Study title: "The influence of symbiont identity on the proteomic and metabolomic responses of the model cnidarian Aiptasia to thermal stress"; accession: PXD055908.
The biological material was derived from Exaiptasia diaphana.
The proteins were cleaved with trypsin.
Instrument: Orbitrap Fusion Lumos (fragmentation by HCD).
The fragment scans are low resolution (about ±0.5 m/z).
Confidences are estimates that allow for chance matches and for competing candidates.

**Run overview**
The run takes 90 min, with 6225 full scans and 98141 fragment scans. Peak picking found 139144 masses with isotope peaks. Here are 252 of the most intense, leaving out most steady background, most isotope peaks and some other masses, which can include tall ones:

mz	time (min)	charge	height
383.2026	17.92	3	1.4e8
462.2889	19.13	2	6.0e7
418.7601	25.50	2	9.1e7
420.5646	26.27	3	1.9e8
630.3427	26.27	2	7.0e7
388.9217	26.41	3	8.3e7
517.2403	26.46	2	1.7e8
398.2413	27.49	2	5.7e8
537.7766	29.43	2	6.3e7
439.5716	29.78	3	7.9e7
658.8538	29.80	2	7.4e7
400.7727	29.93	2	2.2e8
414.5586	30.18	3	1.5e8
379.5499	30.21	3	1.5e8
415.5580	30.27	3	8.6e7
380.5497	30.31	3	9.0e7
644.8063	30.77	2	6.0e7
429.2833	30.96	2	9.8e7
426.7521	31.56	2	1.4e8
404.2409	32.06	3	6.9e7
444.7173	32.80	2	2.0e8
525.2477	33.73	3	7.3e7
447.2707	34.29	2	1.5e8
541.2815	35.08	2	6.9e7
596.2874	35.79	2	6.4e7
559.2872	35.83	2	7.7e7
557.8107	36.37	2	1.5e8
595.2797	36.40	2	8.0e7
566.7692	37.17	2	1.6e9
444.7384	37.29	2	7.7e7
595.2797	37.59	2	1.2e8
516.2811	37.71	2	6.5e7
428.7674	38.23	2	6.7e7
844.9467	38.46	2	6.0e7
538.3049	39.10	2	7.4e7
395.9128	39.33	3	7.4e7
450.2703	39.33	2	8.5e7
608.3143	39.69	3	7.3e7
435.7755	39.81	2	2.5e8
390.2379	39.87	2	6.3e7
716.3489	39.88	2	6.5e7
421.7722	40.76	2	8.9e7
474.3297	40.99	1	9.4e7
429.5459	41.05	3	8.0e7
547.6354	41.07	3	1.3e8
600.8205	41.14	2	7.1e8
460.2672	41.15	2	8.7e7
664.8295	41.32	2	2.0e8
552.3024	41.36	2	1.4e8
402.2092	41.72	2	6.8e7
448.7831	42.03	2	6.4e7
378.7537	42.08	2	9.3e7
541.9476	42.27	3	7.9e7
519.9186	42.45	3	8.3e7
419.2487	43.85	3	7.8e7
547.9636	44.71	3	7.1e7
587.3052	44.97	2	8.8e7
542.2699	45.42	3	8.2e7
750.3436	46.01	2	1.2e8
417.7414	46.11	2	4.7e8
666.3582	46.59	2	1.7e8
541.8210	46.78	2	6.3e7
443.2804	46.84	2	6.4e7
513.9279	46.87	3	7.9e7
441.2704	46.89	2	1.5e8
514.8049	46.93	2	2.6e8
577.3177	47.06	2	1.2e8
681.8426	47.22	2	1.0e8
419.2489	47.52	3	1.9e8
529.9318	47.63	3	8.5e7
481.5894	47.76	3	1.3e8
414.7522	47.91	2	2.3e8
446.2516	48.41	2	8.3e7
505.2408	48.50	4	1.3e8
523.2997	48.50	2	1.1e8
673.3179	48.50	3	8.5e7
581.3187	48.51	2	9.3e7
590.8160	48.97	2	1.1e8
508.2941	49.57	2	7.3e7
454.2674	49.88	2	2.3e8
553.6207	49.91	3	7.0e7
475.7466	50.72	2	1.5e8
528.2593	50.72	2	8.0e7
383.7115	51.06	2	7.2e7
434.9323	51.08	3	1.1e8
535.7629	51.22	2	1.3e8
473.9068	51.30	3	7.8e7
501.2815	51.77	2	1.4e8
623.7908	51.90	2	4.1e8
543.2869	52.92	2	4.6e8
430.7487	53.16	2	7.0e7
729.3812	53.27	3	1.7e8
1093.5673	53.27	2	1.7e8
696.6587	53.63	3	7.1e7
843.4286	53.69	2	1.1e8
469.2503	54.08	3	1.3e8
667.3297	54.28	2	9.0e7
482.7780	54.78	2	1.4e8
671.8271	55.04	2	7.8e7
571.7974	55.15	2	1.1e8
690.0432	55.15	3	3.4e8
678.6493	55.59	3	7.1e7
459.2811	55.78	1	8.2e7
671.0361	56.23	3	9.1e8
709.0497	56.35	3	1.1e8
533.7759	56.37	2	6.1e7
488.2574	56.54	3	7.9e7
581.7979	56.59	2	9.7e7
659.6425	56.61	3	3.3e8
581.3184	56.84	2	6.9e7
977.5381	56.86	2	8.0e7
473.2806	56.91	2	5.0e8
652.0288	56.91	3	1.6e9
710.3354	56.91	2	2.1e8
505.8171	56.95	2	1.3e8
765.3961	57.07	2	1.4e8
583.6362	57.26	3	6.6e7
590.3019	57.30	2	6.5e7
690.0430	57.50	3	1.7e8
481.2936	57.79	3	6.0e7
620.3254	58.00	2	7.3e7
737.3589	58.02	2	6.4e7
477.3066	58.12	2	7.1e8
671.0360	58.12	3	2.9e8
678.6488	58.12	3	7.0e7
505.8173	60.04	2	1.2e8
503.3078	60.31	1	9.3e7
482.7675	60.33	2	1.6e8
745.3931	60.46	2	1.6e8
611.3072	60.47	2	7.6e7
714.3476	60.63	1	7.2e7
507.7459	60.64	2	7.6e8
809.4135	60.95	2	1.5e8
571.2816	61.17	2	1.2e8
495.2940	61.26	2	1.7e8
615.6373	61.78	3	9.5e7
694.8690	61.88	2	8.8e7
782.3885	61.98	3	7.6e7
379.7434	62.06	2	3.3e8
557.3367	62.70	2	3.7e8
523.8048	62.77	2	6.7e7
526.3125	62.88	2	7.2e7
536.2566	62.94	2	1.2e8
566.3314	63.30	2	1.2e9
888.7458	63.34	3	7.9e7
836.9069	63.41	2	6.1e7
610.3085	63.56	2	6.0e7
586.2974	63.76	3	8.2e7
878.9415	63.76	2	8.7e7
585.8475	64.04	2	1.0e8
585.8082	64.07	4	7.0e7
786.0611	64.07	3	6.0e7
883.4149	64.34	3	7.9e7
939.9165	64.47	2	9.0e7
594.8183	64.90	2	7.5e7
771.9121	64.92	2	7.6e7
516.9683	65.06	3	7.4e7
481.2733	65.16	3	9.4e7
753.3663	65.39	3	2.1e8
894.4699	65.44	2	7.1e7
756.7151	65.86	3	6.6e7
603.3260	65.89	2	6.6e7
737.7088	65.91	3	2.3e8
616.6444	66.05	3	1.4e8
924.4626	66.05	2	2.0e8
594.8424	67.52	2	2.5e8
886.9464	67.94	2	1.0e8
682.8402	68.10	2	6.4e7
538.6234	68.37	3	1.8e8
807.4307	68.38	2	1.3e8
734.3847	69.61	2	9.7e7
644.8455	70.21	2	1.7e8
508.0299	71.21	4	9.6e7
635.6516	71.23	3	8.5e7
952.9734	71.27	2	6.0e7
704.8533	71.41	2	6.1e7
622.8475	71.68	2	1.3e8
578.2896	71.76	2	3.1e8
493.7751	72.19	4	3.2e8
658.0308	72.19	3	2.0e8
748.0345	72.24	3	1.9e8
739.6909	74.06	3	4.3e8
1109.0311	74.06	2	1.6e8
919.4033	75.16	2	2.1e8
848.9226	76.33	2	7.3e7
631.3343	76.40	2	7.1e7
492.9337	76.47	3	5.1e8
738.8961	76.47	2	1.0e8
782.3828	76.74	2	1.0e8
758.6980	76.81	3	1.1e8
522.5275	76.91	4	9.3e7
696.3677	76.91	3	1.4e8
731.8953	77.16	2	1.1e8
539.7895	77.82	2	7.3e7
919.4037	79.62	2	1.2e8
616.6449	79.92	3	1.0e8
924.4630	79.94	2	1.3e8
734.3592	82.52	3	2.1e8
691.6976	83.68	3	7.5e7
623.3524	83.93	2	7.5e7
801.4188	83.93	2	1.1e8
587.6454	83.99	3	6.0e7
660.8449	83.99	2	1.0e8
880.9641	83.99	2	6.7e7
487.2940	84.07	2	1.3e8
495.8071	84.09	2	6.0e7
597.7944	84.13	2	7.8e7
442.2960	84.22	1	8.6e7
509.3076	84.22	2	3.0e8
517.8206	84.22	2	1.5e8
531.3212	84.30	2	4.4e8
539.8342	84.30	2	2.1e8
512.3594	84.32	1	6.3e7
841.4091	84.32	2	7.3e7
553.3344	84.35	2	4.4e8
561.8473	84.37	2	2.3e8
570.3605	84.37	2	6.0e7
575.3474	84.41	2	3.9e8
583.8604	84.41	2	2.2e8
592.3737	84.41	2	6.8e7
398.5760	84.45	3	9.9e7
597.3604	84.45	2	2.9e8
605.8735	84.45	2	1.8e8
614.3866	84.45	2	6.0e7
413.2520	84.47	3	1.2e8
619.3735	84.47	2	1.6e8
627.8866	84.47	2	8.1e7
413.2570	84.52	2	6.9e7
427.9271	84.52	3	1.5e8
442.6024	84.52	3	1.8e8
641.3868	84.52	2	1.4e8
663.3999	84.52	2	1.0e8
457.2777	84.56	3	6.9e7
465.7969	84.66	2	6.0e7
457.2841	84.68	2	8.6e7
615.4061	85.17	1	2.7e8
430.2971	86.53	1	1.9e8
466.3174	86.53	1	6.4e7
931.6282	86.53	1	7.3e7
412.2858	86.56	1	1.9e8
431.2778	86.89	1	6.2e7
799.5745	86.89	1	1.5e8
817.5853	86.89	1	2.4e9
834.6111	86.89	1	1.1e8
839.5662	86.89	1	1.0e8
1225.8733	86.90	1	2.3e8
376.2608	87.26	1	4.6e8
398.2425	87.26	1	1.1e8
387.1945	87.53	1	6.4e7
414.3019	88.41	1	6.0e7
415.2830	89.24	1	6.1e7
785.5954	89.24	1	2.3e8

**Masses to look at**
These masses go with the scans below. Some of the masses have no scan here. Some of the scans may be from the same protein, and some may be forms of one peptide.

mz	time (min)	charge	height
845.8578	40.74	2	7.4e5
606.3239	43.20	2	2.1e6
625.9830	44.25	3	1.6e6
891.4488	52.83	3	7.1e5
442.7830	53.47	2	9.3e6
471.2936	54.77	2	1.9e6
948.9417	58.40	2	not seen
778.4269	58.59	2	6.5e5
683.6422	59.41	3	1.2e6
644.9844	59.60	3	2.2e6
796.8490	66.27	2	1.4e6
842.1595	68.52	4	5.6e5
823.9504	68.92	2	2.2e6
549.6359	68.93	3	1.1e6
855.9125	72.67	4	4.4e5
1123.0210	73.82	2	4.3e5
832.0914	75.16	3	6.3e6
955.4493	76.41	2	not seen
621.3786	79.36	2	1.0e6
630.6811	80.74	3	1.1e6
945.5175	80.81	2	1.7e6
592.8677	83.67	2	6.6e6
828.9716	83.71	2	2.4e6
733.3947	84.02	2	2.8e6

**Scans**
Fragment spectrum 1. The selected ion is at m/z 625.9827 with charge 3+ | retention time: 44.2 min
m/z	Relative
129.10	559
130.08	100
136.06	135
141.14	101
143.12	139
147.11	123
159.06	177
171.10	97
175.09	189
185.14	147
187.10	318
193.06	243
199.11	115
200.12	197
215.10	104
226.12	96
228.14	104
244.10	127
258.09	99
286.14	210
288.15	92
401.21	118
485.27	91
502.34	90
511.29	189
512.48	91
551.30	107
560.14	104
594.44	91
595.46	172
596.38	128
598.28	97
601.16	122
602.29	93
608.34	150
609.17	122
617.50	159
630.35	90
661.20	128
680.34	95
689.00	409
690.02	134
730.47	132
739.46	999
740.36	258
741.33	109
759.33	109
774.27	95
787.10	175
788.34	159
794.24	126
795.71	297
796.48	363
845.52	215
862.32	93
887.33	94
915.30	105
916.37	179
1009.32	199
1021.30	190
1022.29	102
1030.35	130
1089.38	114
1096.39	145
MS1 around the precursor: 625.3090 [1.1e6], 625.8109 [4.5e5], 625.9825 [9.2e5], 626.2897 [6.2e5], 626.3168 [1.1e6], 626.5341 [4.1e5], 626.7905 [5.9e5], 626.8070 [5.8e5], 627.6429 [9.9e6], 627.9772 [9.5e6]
Candidate: GEVITGETSDKENDLIR
Est. probability: 0.99
Protein: Calcium-binding protein (A0A913XUA3)
Fragment ions: 159.06 [a2] | 175.09 [y1] | 187.10 [b2] | 258.09 [a3] | 286.14 [b3] | 288.15 [y2] | 401.21 [y3] | 630.35 [y5] | 689.00 [y12^2] | 739.46 [y13^2] | 759.33 [y6] | 845.52 [y15^2] | 887.33 [y7]

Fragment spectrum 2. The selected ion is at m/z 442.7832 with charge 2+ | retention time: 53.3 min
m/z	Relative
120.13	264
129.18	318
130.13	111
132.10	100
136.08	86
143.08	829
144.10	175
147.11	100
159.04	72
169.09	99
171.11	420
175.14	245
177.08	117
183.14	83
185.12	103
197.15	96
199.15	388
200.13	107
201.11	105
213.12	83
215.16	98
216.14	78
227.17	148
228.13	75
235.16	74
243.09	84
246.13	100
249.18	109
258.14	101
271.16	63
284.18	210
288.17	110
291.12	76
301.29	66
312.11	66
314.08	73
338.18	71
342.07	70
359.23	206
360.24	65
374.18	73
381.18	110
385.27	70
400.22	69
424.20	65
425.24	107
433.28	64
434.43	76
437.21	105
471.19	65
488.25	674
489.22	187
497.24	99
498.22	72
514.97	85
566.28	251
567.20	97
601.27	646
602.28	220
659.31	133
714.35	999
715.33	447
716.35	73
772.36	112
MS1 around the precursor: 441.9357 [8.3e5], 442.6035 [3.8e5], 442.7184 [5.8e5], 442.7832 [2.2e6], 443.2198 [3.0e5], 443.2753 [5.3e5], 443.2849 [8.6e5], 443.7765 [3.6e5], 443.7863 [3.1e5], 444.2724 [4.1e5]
Candidate: AVLIEALR
Est. probability: 0.99
Protein: Arsenite methyltransferase (A0A913WPN4)
Fragment ions: 143.08 [a2] | 171.11 [b2] | 175.14 [y1] | 271.16 [y2-NH3] | 284.18 [b3] | 288.17 [y2] | 301.29 [y5^2] | 359.23 [y3] | 360.24 [y3 M+1] | 471.19 [y4-NH3] | 488.25 [y4] | 489.22 [y4 M+1] | 601.27 [y5] | 602.28 [y5 M+1] | 714.35 [y6] | 715.33 [y6 M+1]

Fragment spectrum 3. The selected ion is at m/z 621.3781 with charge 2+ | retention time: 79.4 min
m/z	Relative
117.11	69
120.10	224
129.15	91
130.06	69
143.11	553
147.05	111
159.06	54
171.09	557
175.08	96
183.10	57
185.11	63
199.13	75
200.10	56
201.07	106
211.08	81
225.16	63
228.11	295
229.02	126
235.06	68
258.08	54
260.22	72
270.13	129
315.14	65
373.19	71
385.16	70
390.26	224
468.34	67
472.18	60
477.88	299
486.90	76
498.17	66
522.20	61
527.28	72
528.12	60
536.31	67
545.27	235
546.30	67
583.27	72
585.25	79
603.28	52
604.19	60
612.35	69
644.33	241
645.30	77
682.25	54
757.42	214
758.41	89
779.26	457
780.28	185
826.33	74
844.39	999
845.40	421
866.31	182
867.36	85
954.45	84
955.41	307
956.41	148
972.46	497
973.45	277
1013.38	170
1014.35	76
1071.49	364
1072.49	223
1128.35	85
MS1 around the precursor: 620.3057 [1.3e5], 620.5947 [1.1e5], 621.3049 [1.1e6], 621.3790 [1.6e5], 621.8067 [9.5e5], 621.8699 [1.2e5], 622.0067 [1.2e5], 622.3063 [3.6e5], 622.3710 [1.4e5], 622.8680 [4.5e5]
Candidate: AVVQSLVD[Carbamidomethyl]LLK
Est. probability: 0.90
Protein: Calcium-binding protein (A0A913XUA3)
Fragment ions: 143.11 [a2] | 147.05 [y1] | 171.09 [b2] | 260.22 [y2] | 270.13 [b3] | 373.19 [y3] | 477.88 [y8-H2O^2] | 486.90 [y8^2] | 536.31 [y9^2] | 545.27 [y4] | 546.30 [y4 M+1] | 612.35 [precursor-H2O^2] | 644.33 [y5] | 645.30 [y5 M+1] | 757.42 [y6] | 758.41 [y6 M+1] | 844.39 [y7] | 845.40 [y7 M+1] | 954.45 [y8-H2O or a9] | 972.46 [y8] | 973.45 [y8 M+1] | 1071.49 [y9] | 1072.49 [y9 M+1]

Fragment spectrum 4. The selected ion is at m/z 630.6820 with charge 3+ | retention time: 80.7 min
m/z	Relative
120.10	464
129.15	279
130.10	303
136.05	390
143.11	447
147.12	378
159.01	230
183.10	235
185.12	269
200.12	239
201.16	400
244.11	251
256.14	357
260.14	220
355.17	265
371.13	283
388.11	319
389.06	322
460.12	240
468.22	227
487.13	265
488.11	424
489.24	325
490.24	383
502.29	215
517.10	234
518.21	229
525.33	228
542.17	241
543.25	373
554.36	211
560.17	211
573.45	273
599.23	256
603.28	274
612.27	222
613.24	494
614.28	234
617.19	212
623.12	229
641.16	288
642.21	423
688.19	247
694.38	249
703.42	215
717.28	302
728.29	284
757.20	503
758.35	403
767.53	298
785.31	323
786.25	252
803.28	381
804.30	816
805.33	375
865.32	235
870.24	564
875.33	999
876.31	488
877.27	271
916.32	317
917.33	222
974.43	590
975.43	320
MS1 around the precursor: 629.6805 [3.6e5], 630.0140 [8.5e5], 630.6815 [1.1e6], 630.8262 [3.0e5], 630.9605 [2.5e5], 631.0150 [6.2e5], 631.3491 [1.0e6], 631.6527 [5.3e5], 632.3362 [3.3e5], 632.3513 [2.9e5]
Candidate: EVGLSGPYLVASNITEIK
Est. probability: 0.99
Protein: Arsenite methyltransferase (A0A913WPN4)
Fragment ions: 136.05 [Y immonium] | 147.12 [y1] | 201.16 [a2] | 260.14 [y2] | 371.13 [y3-H2O or a4] | 389.06 [y3] | 468.22 [b5-H2O] | 488.11 [y9^2] | 490.24 [y4] | 543.25 [b6] | 603.28 [y5] | 612.27 [a7] | 717.28 [y6] | 785.31 [b8-H2O] | 803.28 [b8 or y15^2] | 804.30 [y7] | 805.33 [y7 M+1] | 875.33 [y8] | 876.31 [y8 M+1] | 916.32 [b9] | 917.33 [b9 M+1] | 974.43 [y9] | 975.43 [y9 M+1]

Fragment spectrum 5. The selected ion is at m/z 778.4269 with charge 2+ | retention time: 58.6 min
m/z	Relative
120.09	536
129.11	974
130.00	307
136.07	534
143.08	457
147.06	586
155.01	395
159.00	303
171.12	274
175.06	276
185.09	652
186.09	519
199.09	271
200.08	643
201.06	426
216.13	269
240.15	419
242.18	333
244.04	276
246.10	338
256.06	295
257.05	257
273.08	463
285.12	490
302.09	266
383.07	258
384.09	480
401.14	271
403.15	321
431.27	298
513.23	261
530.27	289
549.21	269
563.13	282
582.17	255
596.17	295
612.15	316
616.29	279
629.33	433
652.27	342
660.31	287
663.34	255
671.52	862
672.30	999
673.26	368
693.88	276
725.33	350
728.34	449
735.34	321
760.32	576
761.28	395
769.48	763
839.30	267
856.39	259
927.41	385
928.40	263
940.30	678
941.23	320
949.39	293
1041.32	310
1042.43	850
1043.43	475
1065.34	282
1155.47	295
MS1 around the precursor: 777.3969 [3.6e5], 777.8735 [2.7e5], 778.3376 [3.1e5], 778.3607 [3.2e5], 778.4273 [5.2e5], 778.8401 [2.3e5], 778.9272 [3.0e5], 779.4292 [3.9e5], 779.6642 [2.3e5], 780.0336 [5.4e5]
Candidate: QSGQIDAQVVVNAVK
Est. probability: 0.99
Protein: Calcium-binding protein (A0A913XUA3)
Fragment ions: 129.11 [y1-H2O] | 147.06 [y1] | 199.09 [b2-NH3] | 216.13 [b2] | 246.10 [y2] | 256.06 [b3-NH3] | 273.08 [b3] | 383.07 [b4-H2O] | 384.09 [b4-NH3] | 401.14 [b4] | 431.27 [y4] | 513.23 [y5-NH3] | 530.27 [y5] | 629.33 [y6] | 728.34 [y7] | 769.48 [precursor-H2O^2] | 856.39 [y8] | 927.41 [y9 or b9] | 1042.43 [y10] | 1043.43 [y10 M+1]

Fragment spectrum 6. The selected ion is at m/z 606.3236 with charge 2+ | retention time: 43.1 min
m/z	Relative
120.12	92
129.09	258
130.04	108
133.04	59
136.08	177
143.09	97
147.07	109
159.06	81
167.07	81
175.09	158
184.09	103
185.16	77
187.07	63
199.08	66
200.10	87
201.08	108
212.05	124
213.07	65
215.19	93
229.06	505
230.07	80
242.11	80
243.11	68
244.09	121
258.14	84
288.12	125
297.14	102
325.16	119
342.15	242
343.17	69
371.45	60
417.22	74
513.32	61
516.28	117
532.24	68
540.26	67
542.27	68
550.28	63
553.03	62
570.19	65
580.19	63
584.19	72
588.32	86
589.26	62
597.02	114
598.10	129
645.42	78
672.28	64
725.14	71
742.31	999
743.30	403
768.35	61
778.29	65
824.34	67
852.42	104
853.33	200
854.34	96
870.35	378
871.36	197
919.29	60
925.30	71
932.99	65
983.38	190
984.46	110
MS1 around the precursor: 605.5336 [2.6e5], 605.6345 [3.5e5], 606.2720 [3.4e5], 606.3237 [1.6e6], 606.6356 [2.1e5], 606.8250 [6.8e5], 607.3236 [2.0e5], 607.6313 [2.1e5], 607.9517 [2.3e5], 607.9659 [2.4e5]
Candidate: NNIQPEVELR
Est. probability: 0.99
Protein: Calcium-binding protein (A0A913XUA3)
Fragment ions: 175.09 [y1] | 201.08 [a2] | 212.05 [b2-NH3] | 229.06 [b2] | 288.12 [y2] | 325.16 [b3-NH3] | 342.15 [b3] | 417.22 [y3] | 516.28 [y4] | 550.28 [b5-NH3] | 645.42 [y5] | 742.31 [y6] | 743.30 [y6 M+1] | 778.29 [b7-NH3] | 852.42 [y7-H2O] | 870.35 [y7] | 871.36 [y7 M+1] | 983.38 [y8] | 984.46 [y8 M+1]

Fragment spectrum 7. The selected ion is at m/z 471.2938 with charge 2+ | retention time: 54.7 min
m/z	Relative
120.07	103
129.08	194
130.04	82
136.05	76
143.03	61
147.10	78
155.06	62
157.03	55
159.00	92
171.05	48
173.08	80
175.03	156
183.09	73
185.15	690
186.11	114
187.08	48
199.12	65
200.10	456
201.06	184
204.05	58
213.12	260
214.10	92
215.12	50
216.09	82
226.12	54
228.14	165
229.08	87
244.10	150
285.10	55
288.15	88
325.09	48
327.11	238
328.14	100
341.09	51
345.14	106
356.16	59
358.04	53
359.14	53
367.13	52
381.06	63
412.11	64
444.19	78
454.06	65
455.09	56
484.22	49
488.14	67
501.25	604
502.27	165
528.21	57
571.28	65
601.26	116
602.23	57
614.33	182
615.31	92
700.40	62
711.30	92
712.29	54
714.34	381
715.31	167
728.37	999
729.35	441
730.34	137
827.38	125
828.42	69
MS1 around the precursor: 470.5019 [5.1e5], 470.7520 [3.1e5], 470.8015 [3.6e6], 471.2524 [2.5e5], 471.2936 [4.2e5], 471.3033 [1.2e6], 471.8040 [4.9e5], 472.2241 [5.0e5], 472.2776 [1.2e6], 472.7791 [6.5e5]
Against scan 2, the neutral mass is about 57.02 Da heavier. The peaks in common include scan 2's y1, y2, y3, y4, y5 and y6. Moved by the same mass: scan 2's b2 to 228.14.
Candidate: [Carbamidomethyl]-AVLIEALR
Est. probability: 0.70
Other candidates: PDKLTVLR (prob. 0.15); IVQLINNK (prob. 0.05)
More than one sequence is compatible with the scan.
Protein: Arsenite methyltransferase (A0A913WPN4), if the peptide is right
Fragment ions for the leading candidate: 129.08 [b1] | 157.03 [y1-H2O] | 175.03 [y1] | 200.10 [a2] | 228.14 [b2] | 288.15 [y2] | 359.14 [y3] | 488.14 [y4] | 601.26 [y5] | 602.23 [y5 M+1] | 714.34 [y6] | 715.31 [y6 M+1]

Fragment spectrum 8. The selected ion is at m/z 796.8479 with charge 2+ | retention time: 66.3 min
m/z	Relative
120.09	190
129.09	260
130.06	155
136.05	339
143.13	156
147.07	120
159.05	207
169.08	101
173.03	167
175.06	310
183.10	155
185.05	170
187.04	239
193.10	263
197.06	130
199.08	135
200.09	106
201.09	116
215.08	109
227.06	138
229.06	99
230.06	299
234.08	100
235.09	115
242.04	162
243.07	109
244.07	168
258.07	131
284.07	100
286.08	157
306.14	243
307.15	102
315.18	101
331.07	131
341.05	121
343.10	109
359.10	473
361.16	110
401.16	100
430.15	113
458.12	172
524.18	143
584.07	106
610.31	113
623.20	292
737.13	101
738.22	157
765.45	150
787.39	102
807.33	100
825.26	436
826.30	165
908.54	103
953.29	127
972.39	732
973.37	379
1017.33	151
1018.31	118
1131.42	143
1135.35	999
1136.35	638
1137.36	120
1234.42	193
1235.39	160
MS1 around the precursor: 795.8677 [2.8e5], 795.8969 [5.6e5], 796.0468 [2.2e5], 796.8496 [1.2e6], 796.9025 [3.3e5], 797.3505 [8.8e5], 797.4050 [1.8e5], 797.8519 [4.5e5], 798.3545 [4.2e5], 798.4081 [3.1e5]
Candidate: DGGEVYFSDVYADR
Est. probability: 0.99
Protein: Arsenite methyltransferase (A0A913WPN4)
Fragment ions: 120.09 [F immonium] | 136.05 [Y immonium] | 173.03 [b2] | 175.06 [y1] | 230.06 [b3] | 331.07 [a4] | 341.05 [b4-H2O] | 343.10 [y3-H2O] | 359.10 [b4] | 361.16 [y3] | 430.15 [a5] | 458.12 [b5] | 524.18 [y4] | 623.20 [y5] | 738.22 [y6] | 807.33 [y7-H2O] | 825.26 [y7] | 826.30 [y7 M+1] | 972.39 [y8] | 973.37 [y8 M+1] | 1135.35 [y9] | 1136.35 [y9 M+1] | 1234.42 [y10] | 1235.39 [y10 M+1]

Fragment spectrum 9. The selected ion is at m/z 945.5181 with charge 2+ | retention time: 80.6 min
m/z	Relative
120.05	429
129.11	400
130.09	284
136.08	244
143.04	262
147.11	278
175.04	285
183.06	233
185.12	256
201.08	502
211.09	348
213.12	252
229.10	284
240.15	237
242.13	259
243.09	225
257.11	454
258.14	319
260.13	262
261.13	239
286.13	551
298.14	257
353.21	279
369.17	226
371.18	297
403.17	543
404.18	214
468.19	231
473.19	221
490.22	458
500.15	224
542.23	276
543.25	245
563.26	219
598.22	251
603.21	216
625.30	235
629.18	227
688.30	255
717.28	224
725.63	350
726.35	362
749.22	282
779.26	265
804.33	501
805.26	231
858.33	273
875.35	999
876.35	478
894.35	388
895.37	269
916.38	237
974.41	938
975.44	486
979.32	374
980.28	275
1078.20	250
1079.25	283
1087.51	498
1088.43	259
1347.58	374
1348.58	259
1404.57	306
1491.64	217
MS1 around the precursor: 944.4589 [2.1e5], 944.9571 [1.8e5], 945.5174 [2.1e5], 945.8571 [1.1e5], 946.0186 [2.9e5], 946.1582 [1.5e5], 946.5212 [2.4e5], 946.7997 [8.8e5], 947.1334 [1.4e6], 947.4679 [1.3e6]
Same neutral mass as scan 4, at another charge and at about the same time. Recurring here: that scan's y1, y2, y4, y5, y6, y7, y8 and y9.
Candidate: EVGLSGPYLVASNITEIK
Est. probability: 0.99
Protein: Arsenite methyltransferase (A0A913WPN4)
Fragment ions: 136.08 [Y immonium] | 147.11 [y1] | 201.08 [a2] | 211.09 [b2-H2O] | 229.10 [b2] | 242.13 [y2-H2O] | 260.13 [y2] | 286.13 [b3] | 371.18 [a4 or y3-H2O] | 468.19 [b5-H2O] | 473.19 [y4-NH3] | 490.22 [y4] | 603.21 [y5] | 717.28 [y6] | 804.33 [y7] | 805.26 [y7 M+1] | 858.33 [y8-NH3] | 875.35 [y8] | 876.35 [y8 M+1] | 916.38 [b9] | 974.41 [y9] | 975.44 [y9 M+1] | 1087.51 [y10] | 1088.43 [y10 M+1] | 1347.58 [y12] | 1348.58 [y12 M+1] | 1404.57 [y13] | 1491.64 [y14]

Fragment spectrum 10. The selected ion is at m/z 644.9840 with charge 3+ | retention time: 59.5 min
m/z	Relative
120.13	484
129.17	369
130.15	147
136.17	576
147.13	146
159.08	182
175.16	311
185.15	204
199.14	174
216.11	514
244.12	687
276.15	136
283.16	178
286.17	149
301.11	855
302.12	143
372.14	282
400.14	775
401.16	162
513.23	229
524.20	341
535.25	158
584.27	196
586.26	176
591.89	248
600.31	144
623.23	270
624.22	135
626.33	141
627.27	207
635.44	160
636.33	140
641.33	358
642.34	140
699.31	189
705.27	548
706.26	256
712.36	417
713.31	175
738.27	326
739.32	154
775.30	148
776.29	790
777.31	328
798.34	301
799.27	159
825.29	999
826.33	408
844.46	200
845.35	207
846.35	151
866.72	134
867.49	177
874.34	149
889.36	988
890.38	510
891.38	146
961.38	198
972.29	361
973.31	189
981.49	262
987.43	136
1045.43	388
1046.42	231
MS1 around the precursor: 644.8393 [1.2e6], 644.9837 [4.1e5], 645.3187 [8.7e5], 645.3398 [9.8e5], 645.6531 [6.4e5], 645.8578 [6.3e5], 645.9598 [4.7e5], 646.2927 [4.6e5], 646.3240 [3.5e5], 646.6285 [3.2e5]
Relative to scan 8, this peptide measures about 340.25 Da heavier. Recurring here: that scan's y1, y4, y5, y6, y7 and y8. Moved by the same mass: scan 8's b2 to 513.23 (b5 here), b4 to 699.31 (b7 here), b5 to 798.34 (b8 here).
Candidate: VLKDGGEVYFSDVYADR
Est. probability: 0.99
Protein: Arsenite methyltransferase (A0A913WPN4)
Fragment ions: 120.13 [F immonium] | 136.17 [Y immonium] | 175.16 [y1] | 185.15 [a2] | 400.14 [b8^2] | 513.23 [b5] | 524.20 [y4] | 623.23 [y5] | 624.22 [y5 M+1] | 699.31 [b7] | 705.27 [b13^2] | 738.27 [y6] | 798.34 [b8] | 799.27 [b8 M+1] | 825.29 [y7] | 826.33 [y7 M+1] | 961.38 [b9] | 972.29 [y8] | 973.31 [y8 M+1]

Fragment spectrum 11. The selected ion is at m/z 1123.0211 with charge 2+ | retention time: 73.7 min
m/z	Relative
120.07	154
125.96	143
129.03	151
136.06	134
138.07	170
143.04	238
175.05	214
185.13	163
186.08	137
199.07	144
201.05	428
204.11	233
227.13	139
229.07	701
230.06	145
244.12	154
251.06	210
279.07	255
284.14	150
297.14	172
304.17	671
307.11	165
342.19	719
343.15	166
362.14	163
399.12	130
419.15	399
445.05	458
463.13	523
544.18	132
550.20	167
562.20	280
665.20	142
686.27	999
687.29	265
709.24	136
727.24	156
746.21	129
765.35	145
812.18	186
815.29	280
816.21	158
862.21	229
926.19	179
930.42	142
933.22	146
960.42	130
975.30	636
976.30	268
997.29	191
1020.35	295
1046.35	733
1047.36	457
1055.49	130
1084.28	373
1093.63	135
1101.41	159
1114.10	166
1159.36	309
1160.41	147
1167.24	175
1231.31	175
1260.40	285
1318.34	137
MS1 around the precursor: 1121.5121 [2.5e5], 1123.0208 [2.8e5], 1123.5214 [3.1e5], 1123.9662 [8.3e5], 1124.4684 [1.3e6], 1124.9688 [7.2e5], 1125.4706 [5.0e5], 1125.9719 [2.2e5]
Candidate: DILLGGEGDDTLAC[Carbamidomethyl]EPAVDER
Est. probability: 0.99
Protein: Calcium-binding protein (A0A913XUA3)
Fragment ions: 175.05 [y1] | 201.05 [a2] | 229.07 [b2] | 304.17 [y2] | 342.19 [b3] | 419.15 [y3] | 686.27 [y6] | 687.29 [y6 M+1] | 727.24 [a8] | 815.29 [y7] | 816.21 [y7 M+1] | 975.30 [y8] | 976.30 [y8 M+1] | 1046.35 [y9] | 1047.36 [y9 M+1] | 1114.10 [precursor-H2O^2] | 1159.36 [y10] | 1160.41 [y10 M+1] | 1260.40 [y11]

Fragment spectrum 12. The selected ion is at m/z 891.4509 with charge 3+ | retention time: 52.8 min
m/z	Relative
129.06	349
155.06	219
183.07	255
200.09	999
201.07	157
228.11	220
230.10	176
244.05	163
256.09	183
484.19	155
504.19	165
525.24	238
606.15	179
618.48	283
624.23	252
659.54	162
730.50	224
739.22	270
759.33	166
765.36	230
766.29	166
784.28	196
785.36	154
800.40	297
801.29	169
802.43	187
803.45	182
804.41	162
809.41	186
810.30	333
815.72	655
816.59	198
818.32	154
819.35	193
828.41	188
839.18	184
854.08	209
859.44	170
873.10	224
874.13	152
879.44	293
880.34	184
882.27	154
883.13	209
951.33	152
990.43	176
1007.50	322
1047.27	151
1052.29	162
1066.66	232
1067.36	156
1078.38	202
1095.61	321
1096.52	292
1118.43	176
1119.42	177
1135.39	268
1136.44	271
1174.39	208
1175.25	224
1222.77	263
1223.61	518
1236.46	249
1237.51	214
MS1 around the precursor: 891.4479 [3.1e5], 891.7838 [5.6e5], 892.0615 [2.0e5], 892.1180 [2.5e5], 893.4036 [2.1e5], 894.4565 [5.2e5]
Candidate: NLPGTGPDVDQTQLTQQNFNTQKK
Est. probability: 0.99
Protein: Calcium-binding protein (A0A913XUA3)
Fragment ions: 129.06 [y1-H2O] | 200.09 [a2] | 228.11 [b2] | 504.19 [y4 or y8^2] | 618.48 [y5] | 739.22 [y12^2] | 765.36 [y6] | 815.72 [y22^3] | 854.08 [y14^2] | 879.44 [y7] | 880.34 [y7 M+1] | 990.43 [y8-NH3] | 1007.50 [y8] | 1095.61 [y19^2] | 1236.46 [y10] | 1237.51 [y10 M+1]

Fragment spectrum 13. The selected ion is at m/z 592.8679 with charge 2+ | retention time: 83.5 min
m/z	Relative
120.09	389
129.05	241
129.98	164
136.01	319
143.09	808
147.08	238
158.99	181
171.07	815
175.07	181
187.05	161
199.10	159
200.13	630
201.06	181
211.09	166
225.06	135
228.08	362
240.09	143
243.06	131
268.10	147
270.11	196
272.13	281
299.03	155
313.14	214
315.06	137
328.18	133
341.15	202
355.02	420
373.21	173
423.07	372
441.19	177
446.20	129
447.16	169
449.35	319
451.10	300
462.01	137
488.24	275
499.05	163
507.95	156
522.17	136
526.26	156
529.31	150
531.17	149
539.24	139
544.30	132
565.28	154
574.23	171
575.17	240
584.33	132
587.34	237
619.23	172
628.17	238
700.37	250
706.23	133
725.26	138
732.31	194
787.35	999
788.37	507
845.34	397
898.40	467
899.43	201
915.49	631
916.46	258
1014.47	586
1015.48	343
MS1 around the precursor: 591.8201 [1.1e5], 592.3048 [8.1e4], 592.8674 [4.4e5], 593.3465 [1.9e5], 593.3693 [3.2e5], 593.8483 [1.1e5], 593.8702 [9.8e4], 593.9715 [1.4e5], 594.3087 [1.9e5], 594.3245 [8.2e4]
Compared with scan 3, the neutral mass is about 57.02 Da lighter. Recurring here: that scan's b2, b3, y1 and y3. Shifted by that mass: scan 3's y4 to 488.24, y5 to 587.34, y6 to 700.37, y7 to 787.35, y8 to 915.49.
Candidate: AVVQSLVDLLK
Est. probability: 0.99
Protein: Calcium-binding protein (A0A913XUA3)
Fragment ions: 129.05 [y1-H2O] | 143.09 [a2] | 147.08 [y1] | 171.07 [b2] | 243.06 [y2-NH3] | 270.11 [b3] | 373.21 [y3] | 488.24 [y4] | 507.95 [y9^2] | 587.34 [y5] | 700.37 [y6] | 787.35 [y7] | 788.37 [y7 M+1] | 915.49 [y8] | 916.46 [y8 M+1] | 1014.47 [y9] | 1015.48 [y9 M+1]

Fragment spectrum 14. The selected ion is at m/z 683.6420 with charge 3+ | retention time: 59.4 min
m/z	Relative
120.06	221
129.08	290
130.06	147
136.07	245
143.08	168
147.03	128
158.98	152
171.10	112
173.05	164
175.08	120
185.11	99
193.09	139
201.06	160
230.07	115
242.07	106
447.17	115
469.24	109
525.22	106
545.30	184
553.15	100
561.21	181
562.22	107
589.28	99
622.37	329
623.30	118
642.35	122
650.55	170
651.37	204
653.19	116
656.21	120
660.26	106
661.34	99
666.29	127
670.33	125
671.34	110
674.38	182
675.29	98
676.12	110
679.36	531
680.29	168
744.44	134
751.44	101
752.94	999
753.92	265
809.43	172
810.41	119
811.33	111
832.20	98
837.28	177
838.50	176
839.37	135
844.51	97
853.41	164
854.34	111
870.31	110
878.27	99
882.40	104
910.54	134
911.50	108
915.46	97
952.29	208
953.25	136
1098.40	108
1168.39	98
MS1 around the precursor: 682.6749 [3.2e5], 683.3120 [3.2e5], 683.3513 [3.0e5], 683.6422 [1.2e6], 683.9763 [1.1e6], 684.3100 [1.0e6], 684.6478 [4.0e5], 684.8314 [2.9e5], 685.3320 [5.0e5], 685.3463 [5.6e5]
Candidate: GGDDSIFGGPGHDYLNGGTGR
Est. probability: 0.99
Protein: Calcium-binding protein (A0A913XUA3)
Fragment ions: 120.06 [F immonium] | 136.07 [Y immonium] | 175.08 [y1] | 230.07 [b3] | 447.17 [y5] | 545.30 [y10^2 or b6] | 561.21 [y6] | 622.37 [y12^2] | 656.21 [y7-H2O] | 674.38 [y7] | 675.29 [y7 M+1] | 679.36 [y14^2] | 752.94 [y15^2] | 809.43 [y16^2] | 837.28 [y8] | 910.54 [y18^2] | 952.29 [y9] | 953.25 [y9 M+1]

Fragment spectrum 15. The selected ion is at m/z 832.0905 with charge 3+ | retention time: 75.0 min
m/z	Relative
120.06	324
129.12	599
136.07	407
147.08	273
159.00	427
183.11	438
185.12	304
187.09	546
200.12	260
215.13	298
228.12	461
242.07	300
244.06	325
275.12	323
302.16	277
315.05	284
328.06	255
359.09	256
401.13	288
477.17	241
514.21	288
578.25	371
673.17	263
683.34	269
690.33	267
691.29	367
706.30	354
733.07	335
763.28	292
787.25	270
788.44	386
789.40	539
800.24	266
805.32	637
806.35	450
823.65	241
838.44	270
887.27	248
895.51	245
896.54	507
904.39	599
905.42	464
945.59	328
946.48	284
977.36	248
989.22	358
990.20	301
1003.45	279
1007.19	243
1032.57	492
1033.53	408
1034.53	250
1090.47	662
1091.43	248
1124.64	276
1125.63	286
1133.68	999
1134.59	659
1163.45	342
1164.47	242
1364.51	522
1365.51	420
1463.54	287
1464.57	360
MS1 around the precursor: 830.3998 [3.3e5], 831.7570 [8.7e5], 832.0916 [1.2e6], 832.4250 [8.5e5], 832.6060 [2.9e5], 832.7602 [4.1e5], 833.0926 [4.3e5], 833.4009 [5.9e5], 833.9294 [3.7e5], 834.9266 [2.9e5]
Candidate: AGVSDSSVDVIVSNC[Carbamidomethyl]VVNLTSDKK selected as M+1
Est. probability: 0.98
Protein: Arsenite methyltransferase (A0A913WPN4)
Fragment ions: 147.08 [y1] | 200.12 [a3] | 228.12 [b3] | 275.12 [y2] | 315.05 [b4] | 477.17 [y4] | 578.25 [y5] | 683.34 [y12^2] | 691.29 [y6] | 789.40 [y14^2 or y22^3] | 800.24 [b9-H2O] | 805.32 [y7] | 838.44 [y15^2] | 904.39 [y8] | 945.59 [y17^2] | 989.22 [y18^2] | 1003.45 [y9] | 1032.57 [y19^2] | 1090.47 [y20^2] | 1124.64 [y21-H2O^2] | 1133.68 [y21^2] | 1163.45 [y10] | 1164.47 [y10 M+1] | 1364.51 [y12] | 1365.51 [y12 M+1] | 1463.54 [y13]

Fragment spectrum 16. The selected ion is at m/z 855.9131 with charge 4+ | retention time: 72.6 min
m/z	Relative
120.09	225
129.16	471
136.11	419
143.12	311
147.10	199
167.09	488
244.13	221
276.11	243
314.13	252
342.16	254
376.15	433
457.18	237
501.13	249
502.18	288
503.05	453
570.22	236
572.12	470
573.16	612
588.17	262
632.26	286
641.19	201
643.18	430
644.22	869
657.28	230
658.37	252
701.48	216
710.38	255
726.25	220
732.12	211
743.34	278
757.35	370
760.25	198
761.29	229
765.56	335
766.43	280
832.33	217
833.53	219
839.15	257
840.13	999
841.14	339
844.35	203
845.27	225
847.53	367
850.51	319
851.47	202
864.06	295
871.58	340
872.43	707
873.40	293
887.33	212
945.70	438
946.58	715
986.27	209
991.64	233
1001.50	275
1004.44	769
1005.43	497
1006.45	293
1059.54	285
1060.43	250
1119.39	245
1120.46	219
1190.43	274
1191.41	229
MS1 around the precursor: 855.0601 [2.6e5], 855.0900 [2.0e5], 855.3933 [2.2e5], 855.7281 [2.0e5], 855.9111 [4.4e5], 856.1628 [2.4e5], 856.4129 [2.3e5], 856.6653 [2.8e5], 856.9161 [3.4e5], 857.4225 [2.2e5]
Candidate: H[Carbamidomethyl]FDISSKPSSATSQPDPYDIADPFKGLGEEK
Est. probability: 0.60
Other candidates: [Carbamidomethyl]-HFDISSKPSSATSQPDPYDIADPFKGLGEEK (prob. 0.10)
These differ only in where the modification sits.
Protein: Arsenite methyltransferase (A0A913WPN4), if the peptide is right
Fragment ions for the leading candidate: 120.09 [F immonium] | 129.16 [y1-H2O] | 136.11 [Y immonium] | 147.10 [y1] | 167.09 [a1] | 276.11 [y2] | 314.13 [a2] | 342.16 [b2] | 457.18 [b3] | 503.05 [y9^2] | 570.22 [b4] | 632.26 [y6] | 657.28 [b5] | 658.37 [b12^2] | 726.25 [b6-H2O] | 743.34 [y7-NH3] | 760.25 [y7 or y21^3] | 840.13 [y15^2] | 850.51 [y24^3] | 872.43 [b7] | 873.40 [b7 M+1] | 1004.44 [y9] | 1005.43 [y9 M+1] | 1059.54 [b19^2] | 1119.39 [y10] | 1120.46 [y10 M+1] | 1190.43 [y11] | 1191.41 [y11 M+1]

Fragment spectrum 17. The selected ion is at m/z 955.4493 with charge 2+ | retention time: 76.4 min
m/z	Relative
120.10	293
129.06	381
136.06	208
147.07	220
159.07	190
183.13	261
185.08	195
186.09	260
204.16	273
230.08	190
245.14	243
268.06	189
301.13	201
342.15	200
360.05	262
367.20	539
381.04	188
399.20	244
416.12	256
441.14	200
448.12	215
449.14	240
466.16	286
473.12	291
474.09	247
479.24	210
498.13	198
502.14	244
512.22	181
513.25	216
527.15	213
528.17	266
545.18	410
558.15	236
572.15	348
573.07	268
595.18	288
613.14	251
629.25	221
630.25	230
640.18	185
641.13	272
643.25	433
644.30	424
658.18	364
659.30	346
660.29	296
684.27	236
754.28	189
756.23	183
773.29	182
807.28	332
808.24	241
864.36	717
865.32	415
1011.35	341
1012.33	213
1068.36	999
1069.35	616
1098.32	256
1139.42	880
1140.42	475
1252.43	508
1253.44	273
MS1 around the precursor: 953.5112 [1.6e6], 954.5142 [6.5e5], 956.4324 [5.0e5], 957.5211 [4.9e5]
Candidate: ANDDEILAGFGPDEVYGK
Est. probability: 0.99
Protein: Calcium-binding protein (A0A913XUA3)
Fragment ions: 120.10 [F immonium] | 129.06 [y1-H2O] | 136.06 [Y immonium] | 147.07 [y1] | 186.09 [b2] | 204.16 [y2] | 301.13 [b3] | 367.20 [y3] | 416.12 [b4] | 448.12 [y4-H2O] | 449.14 [y4-NH3] | 466.16 [y4] | 527.15 [b5-H2O] | 528.17 [b5-NH3] | 545.18 [b5] | 595.18 [y5] | 630.25 [a6] | 640.18 [b6-H2O] | 641.13 [b6-NH3] | 658.18 [b6] | 754.28 [b7-NH3] | 807.28 [y7] | 864.36 [y8] | 865.32 [y8 M+1] | 1011.35 [y9] | 1012.33 [y9 M+1] | 1068.36 [y10] | 1069.35 [y10 M+1] | 1139.42 [y11] | 1140.42 [y11 M+1] | 1252.43 [y12] | 1253.44 [y12 M+1]

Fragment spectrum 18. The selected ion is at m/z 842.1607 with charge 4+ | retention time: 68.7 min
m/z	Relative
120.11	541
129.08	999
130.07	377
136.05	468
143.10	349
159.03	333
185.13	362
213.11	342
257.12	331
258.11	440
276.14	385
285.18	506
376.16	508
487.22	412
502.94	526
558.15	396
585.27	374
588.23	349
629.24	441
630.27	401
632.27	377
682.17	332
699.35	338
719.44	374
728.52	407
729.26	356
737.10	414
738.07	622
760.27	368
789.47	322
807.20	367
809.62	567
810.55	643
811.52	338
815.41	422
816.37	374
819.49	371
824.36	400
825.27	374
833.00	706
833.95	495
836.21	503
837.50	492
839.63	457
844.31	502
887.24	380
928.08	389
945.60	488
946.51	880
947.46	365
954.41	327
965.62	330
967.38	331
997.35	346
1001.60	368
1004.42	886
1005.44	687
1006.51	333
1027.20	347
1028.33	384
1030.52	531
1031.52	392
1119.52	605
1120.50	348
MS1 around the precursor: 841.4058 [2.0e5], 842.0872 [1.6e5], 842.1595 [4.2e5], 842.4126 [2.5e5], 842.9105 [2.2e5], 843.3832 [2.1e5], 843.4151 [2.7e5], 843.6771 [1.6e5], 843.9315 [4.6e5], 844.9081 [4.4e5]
Candidate: HFDISSKPSSATSQPDPYDIADPFKGLGEEK selected as M+2
Est. probability: 0.90
Protein: Arsenite methyltransferase (A0A913WPN4)
Fragment ions: 120.11 [F immonium] | 136.05 [Y immonium] | 143.10 [b2^2] | 257.12 [a2 or b4^2] | 276.14 [y2] | 285.18 [b2] | 632.27 [y6] | 760.27 [y7 or y21^3] | 815.41 [b7] | 1004.42 [y9] | 1005.44 [y9 M+1] | 1119.52 [y10] | 1120.50 [y10 M+1]

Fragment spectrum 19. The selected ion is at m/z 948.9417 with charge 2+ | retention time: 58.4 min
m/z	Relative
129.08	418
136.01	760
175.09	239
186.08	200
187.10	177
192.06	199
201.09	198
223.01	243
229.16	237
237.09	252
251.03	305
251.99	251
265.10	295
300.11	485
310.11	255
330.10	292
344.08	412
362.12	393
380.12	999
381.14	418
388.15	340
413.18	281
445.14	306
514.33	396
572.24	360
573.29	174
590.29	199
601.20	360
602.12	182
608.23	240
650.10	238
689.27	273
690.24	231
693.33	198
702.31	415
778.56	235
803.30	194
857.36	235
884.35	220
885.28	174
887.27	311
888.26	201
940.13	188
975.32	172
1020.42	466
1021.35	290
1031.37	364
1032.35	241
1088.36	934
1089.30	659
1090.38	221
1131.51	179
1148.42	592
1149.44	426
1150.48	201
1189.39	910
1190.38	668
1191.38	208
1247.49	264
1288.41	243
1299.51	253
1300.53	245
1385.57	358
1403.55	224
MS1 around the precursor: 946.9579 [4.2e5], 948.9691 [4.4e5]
Candidate: YTDLDVTGGSGQTSGFYK selected as M+1
Est. probability: 0.99
Protein: Calcium-binding protein (A0A913XUA3)
Fragment ions: 129.08 [y1-H2O] | 237.09 [a2] | 265.10 [b2] | 310.11 [y2] | 362.12 [b3-H2O] | 380.12 [b3] | 514.33 [y4] | 590.29 [b5-H2O] | 601.20 [y5] | 602.12 [y5 M+1] | 608.23 [b5] | 689.27 [b6-H2O] | 693.33 [y14-H2O^2] | 702.31 [y6] | 887.27 [y8] | 888.26 [y8 M+1] | 1031.37 [y10] | 1032.35 [y10 M+1] | 1088.36 [y11] | 1089.30 [y11 M+1] | 1189.39 [y12] | 1190.38 [y12 M+1] | 1288.41 [y13] | 1403.55 [y14]

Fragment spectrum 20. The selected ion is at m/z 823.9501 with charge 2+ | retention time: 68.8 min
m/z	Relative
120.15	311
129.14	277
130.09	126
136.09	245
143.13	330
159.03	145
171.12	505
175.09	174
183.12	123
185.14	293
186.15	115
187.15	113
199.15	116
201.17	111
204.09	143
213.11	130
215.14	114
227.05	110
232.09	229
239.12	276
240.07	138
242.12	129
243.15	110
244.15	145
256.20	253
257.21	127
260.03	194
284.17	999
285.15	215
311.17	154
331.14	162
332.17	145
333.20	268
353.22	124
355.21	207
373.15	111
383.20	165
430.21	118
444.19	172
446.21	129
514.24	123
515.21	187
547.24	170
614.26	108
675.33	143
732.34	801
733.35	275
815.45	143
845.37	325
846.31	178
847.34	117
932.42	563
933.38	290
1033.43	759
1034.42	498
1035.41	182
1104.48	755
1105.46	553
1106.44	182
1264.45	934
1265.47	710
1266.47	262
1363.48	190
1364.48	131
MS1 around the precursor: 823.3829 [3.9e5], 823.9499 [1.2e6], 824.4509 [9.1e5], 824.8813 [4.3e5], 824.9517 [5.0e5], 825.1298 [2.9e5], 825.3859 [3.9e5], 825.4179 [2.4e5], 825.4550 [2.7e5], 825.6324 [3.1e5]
Candidate: VALVC[Carbamidomethyl]ATSLGQTLTGR
Est. probability: 0.99
Protein: Calcium-binding protein (A0A913XUA3)
Fragment ions: 143.13 [a2] | 171.12 [b2] | 175.09 [y1] | 232.09 [y2] | 256.20 [a3] | 284.17 [b3] | 333.20 [y3] | 355.21 [a4] | 383.20 [b4] | 446.21 [y4] | 515.21 [a5] | 547.24 [y5] | 614.26 [b6] | 675.33 [y6] | 732.34 [y7] | 733.35 [y7 M+1] | 845.37 [y8] | 846.31 [y8 M+1] | 932.42 [y9] | 933.38 [y9 M+1] | 1033.43 [y10] | 1034.42 [y10 M+1] | 1104.48 [y11] | 1105.46 [y11 M+1] | 1264.45 [y12] | 1265.47 [y12 M+1]

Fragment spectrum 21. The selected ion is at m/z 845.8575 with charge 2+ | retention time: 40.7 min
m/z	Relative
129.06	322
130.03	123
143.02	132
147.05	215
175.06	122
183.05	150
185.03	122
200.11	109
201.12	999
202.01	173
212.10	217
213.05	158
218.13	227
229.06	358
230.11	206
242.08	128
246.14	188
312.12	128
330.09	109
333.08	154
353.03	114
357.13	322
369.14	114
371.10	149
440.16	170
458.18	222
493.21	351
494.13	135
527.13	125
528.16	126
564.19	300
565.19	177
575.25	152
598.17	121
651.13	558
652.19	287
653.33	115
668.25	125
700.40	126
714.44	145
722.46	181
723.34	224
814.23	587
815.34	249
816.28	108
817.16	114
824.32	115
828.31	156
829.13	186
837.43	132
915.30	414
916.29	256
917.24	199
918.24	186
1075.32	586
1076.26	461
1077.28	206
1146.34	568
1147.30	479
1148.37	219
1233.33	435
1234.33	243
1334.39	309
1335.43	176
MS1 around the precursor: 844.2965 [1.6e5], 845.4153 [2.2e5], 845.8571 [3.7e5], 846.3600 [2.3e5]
Candidate: DLQTSAC[Carbamidomethyl]TYSAC[Carbamidomethyl]DAK
Est. probability: 0.99
Protein: Arsenite methyltransferase (A0A913WPN4)
Fragment ions: 129.06 [y1-H2O] | 147.05 [y1] | 200.11 [y2-H2O] | 201.12 [a2] | 218.13 [y2] | 229.06 [b2] | 333.08 [y3] | 357.13 [b3] | 440.16 [b4-H2O] | 458.18 [b4] | 493.21 [y4] | 494.13 [y4 M+1] | 527.13 [b5-H2O] | 528.16 [b5-NH3] | 564.19 [y5] | 598.17 [b6-H2O] | 651.13 [y6] | 652.19 [y6 M+1] | 814.23 [y7] | 815.34 [y7 M+1] | 915.30 [y8] | 916.29 [y8 M+1] | 1075.32 [y9] | 1076.26 [y9 M+1] | 1146.34 [y10] | 1147.30 [y10 M+1] | 1233.33 [y11] | 1234.33 [y11 M+1] | 1334.39 [y12] | 1335.43 [y12 M+1]

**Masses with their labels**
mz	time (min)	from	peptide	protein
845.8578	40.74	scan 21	DLQTSAC[Carbamidomethyl]TYSAC[Carbamidomethyl]DAK	Arsenite methyltransferase (A0A913WPN4)
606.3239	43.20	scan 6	NNIQPEVELR	Calcium-binding protein (A0A913XUA3)
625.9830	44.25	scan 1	GEVITGETSDKENDLIR	Calcium-binding protein (A0A913XUA3)
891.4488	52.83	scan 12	NLPGTGPDVDQTQLTQQNFNTQKK	Calcium-binding protein (A0A913XUA3)
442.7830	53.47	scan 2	AVLIEALR	Arsenite methyltransferase (A0A913WPN4)
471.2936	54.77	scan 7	[Carbamidomethyl]-AVLIEALR (uncertain)	Arsenite methyltransferase (A0A913WPN4), if the peptide is right
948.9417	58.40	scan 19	YTDLDVTGGSGQTSGFYK selected as M+1	Calcium-binding protein (A0A913XUA3)
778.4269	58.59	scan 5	QSGQIDAQVVVNAVK	Calcium-binding protein (A0A913XUA3)
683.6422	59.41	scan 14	GGDDSIFGGPGHDYLNGGTGR	Calcium-binding protein (A0A913XUA3)
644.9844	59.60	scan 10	VLKDGGEVYFSDVYADR	Arsenite methyltransferase (A0A913WPN4)
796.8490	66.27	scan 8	DGGEVYFSDVYADR	Arsenite methyltransferase (A0A913WPN4)
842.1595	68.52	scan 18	HFDISSKPSSATSQPDPYDIADPFKGLGEEK selected as M+2	Arsenite methyltransferase (A0A913WPN4)
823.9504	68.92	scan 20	VALVC[Carbamidomethyl]ATSLGQTLTGR	Calcium-binding protein (A0A913XUA3)
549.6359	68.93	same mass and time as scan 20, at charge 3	VALVC[Carbamidomethyl]ATSLGQTLTGR	Calcium-binding protein (A0A913XUA3)
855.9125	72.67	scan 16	H[Carbamidomethyl]FDISSKPSSATSQPDPYDIADPFKGLGEEK (uncertain)	Arsenite methyltransferase (A0A913WPN4), if the peptide is right
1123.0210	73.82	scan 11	DILLGGEGDDTLAC[Carbamidomethyl]EPAVDER	Calcium-binding protein (A0A913XUA3)
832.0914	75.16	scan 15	AGVSDSSVDVIVSNC[Carbamidomethyl]VVNLTSDKK selected as M+1	Arsenite methyltransferase (A0A913WPN4)
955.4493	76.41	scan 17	ANDDEILAGFGPDEVYGK	Calcium-binding protein (A0A913XUA3)
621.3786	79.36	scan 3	AVVQSLVD[Carbamidomethyl]LLK	Calcium-binding protein (A0A913XUA3)
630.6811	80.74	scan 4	EVGLSGPYLVASNITEIK	Arsenite methyltransferase (A0A913WPN4)
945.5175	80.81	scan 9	EVGLSGPYLVASNITEIK	Arsenite methyltransferase (A0A913WPN4)
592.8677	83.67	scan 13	AVVQSLVDLLK	Calcium-binding protein (A0A913XUA3)
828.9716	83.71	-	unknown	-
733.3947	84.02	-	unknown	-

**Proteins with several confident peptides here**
- Scans 1, 3, 5, 6, 11, 12, 13, 14, 17, 19 and 20: 10 peptides of Calcium-binding protein (A0A913XUA3). These scans cover residues 94-104, 168-184, 249-258, 281-304, 600-633, 643-684, 948-965 and 1637-1651 of its 1698 residues.
- Scans 2, 4, 8, 9, 10, 15, 18 and 21: 7 peptides of Arsenite methyltransferase (A0A913WPN4). These scans cover residues 31-45, 150-198, 230-247 and 327-357 of its 369 residues. Scans 7 and 16 may belong here too.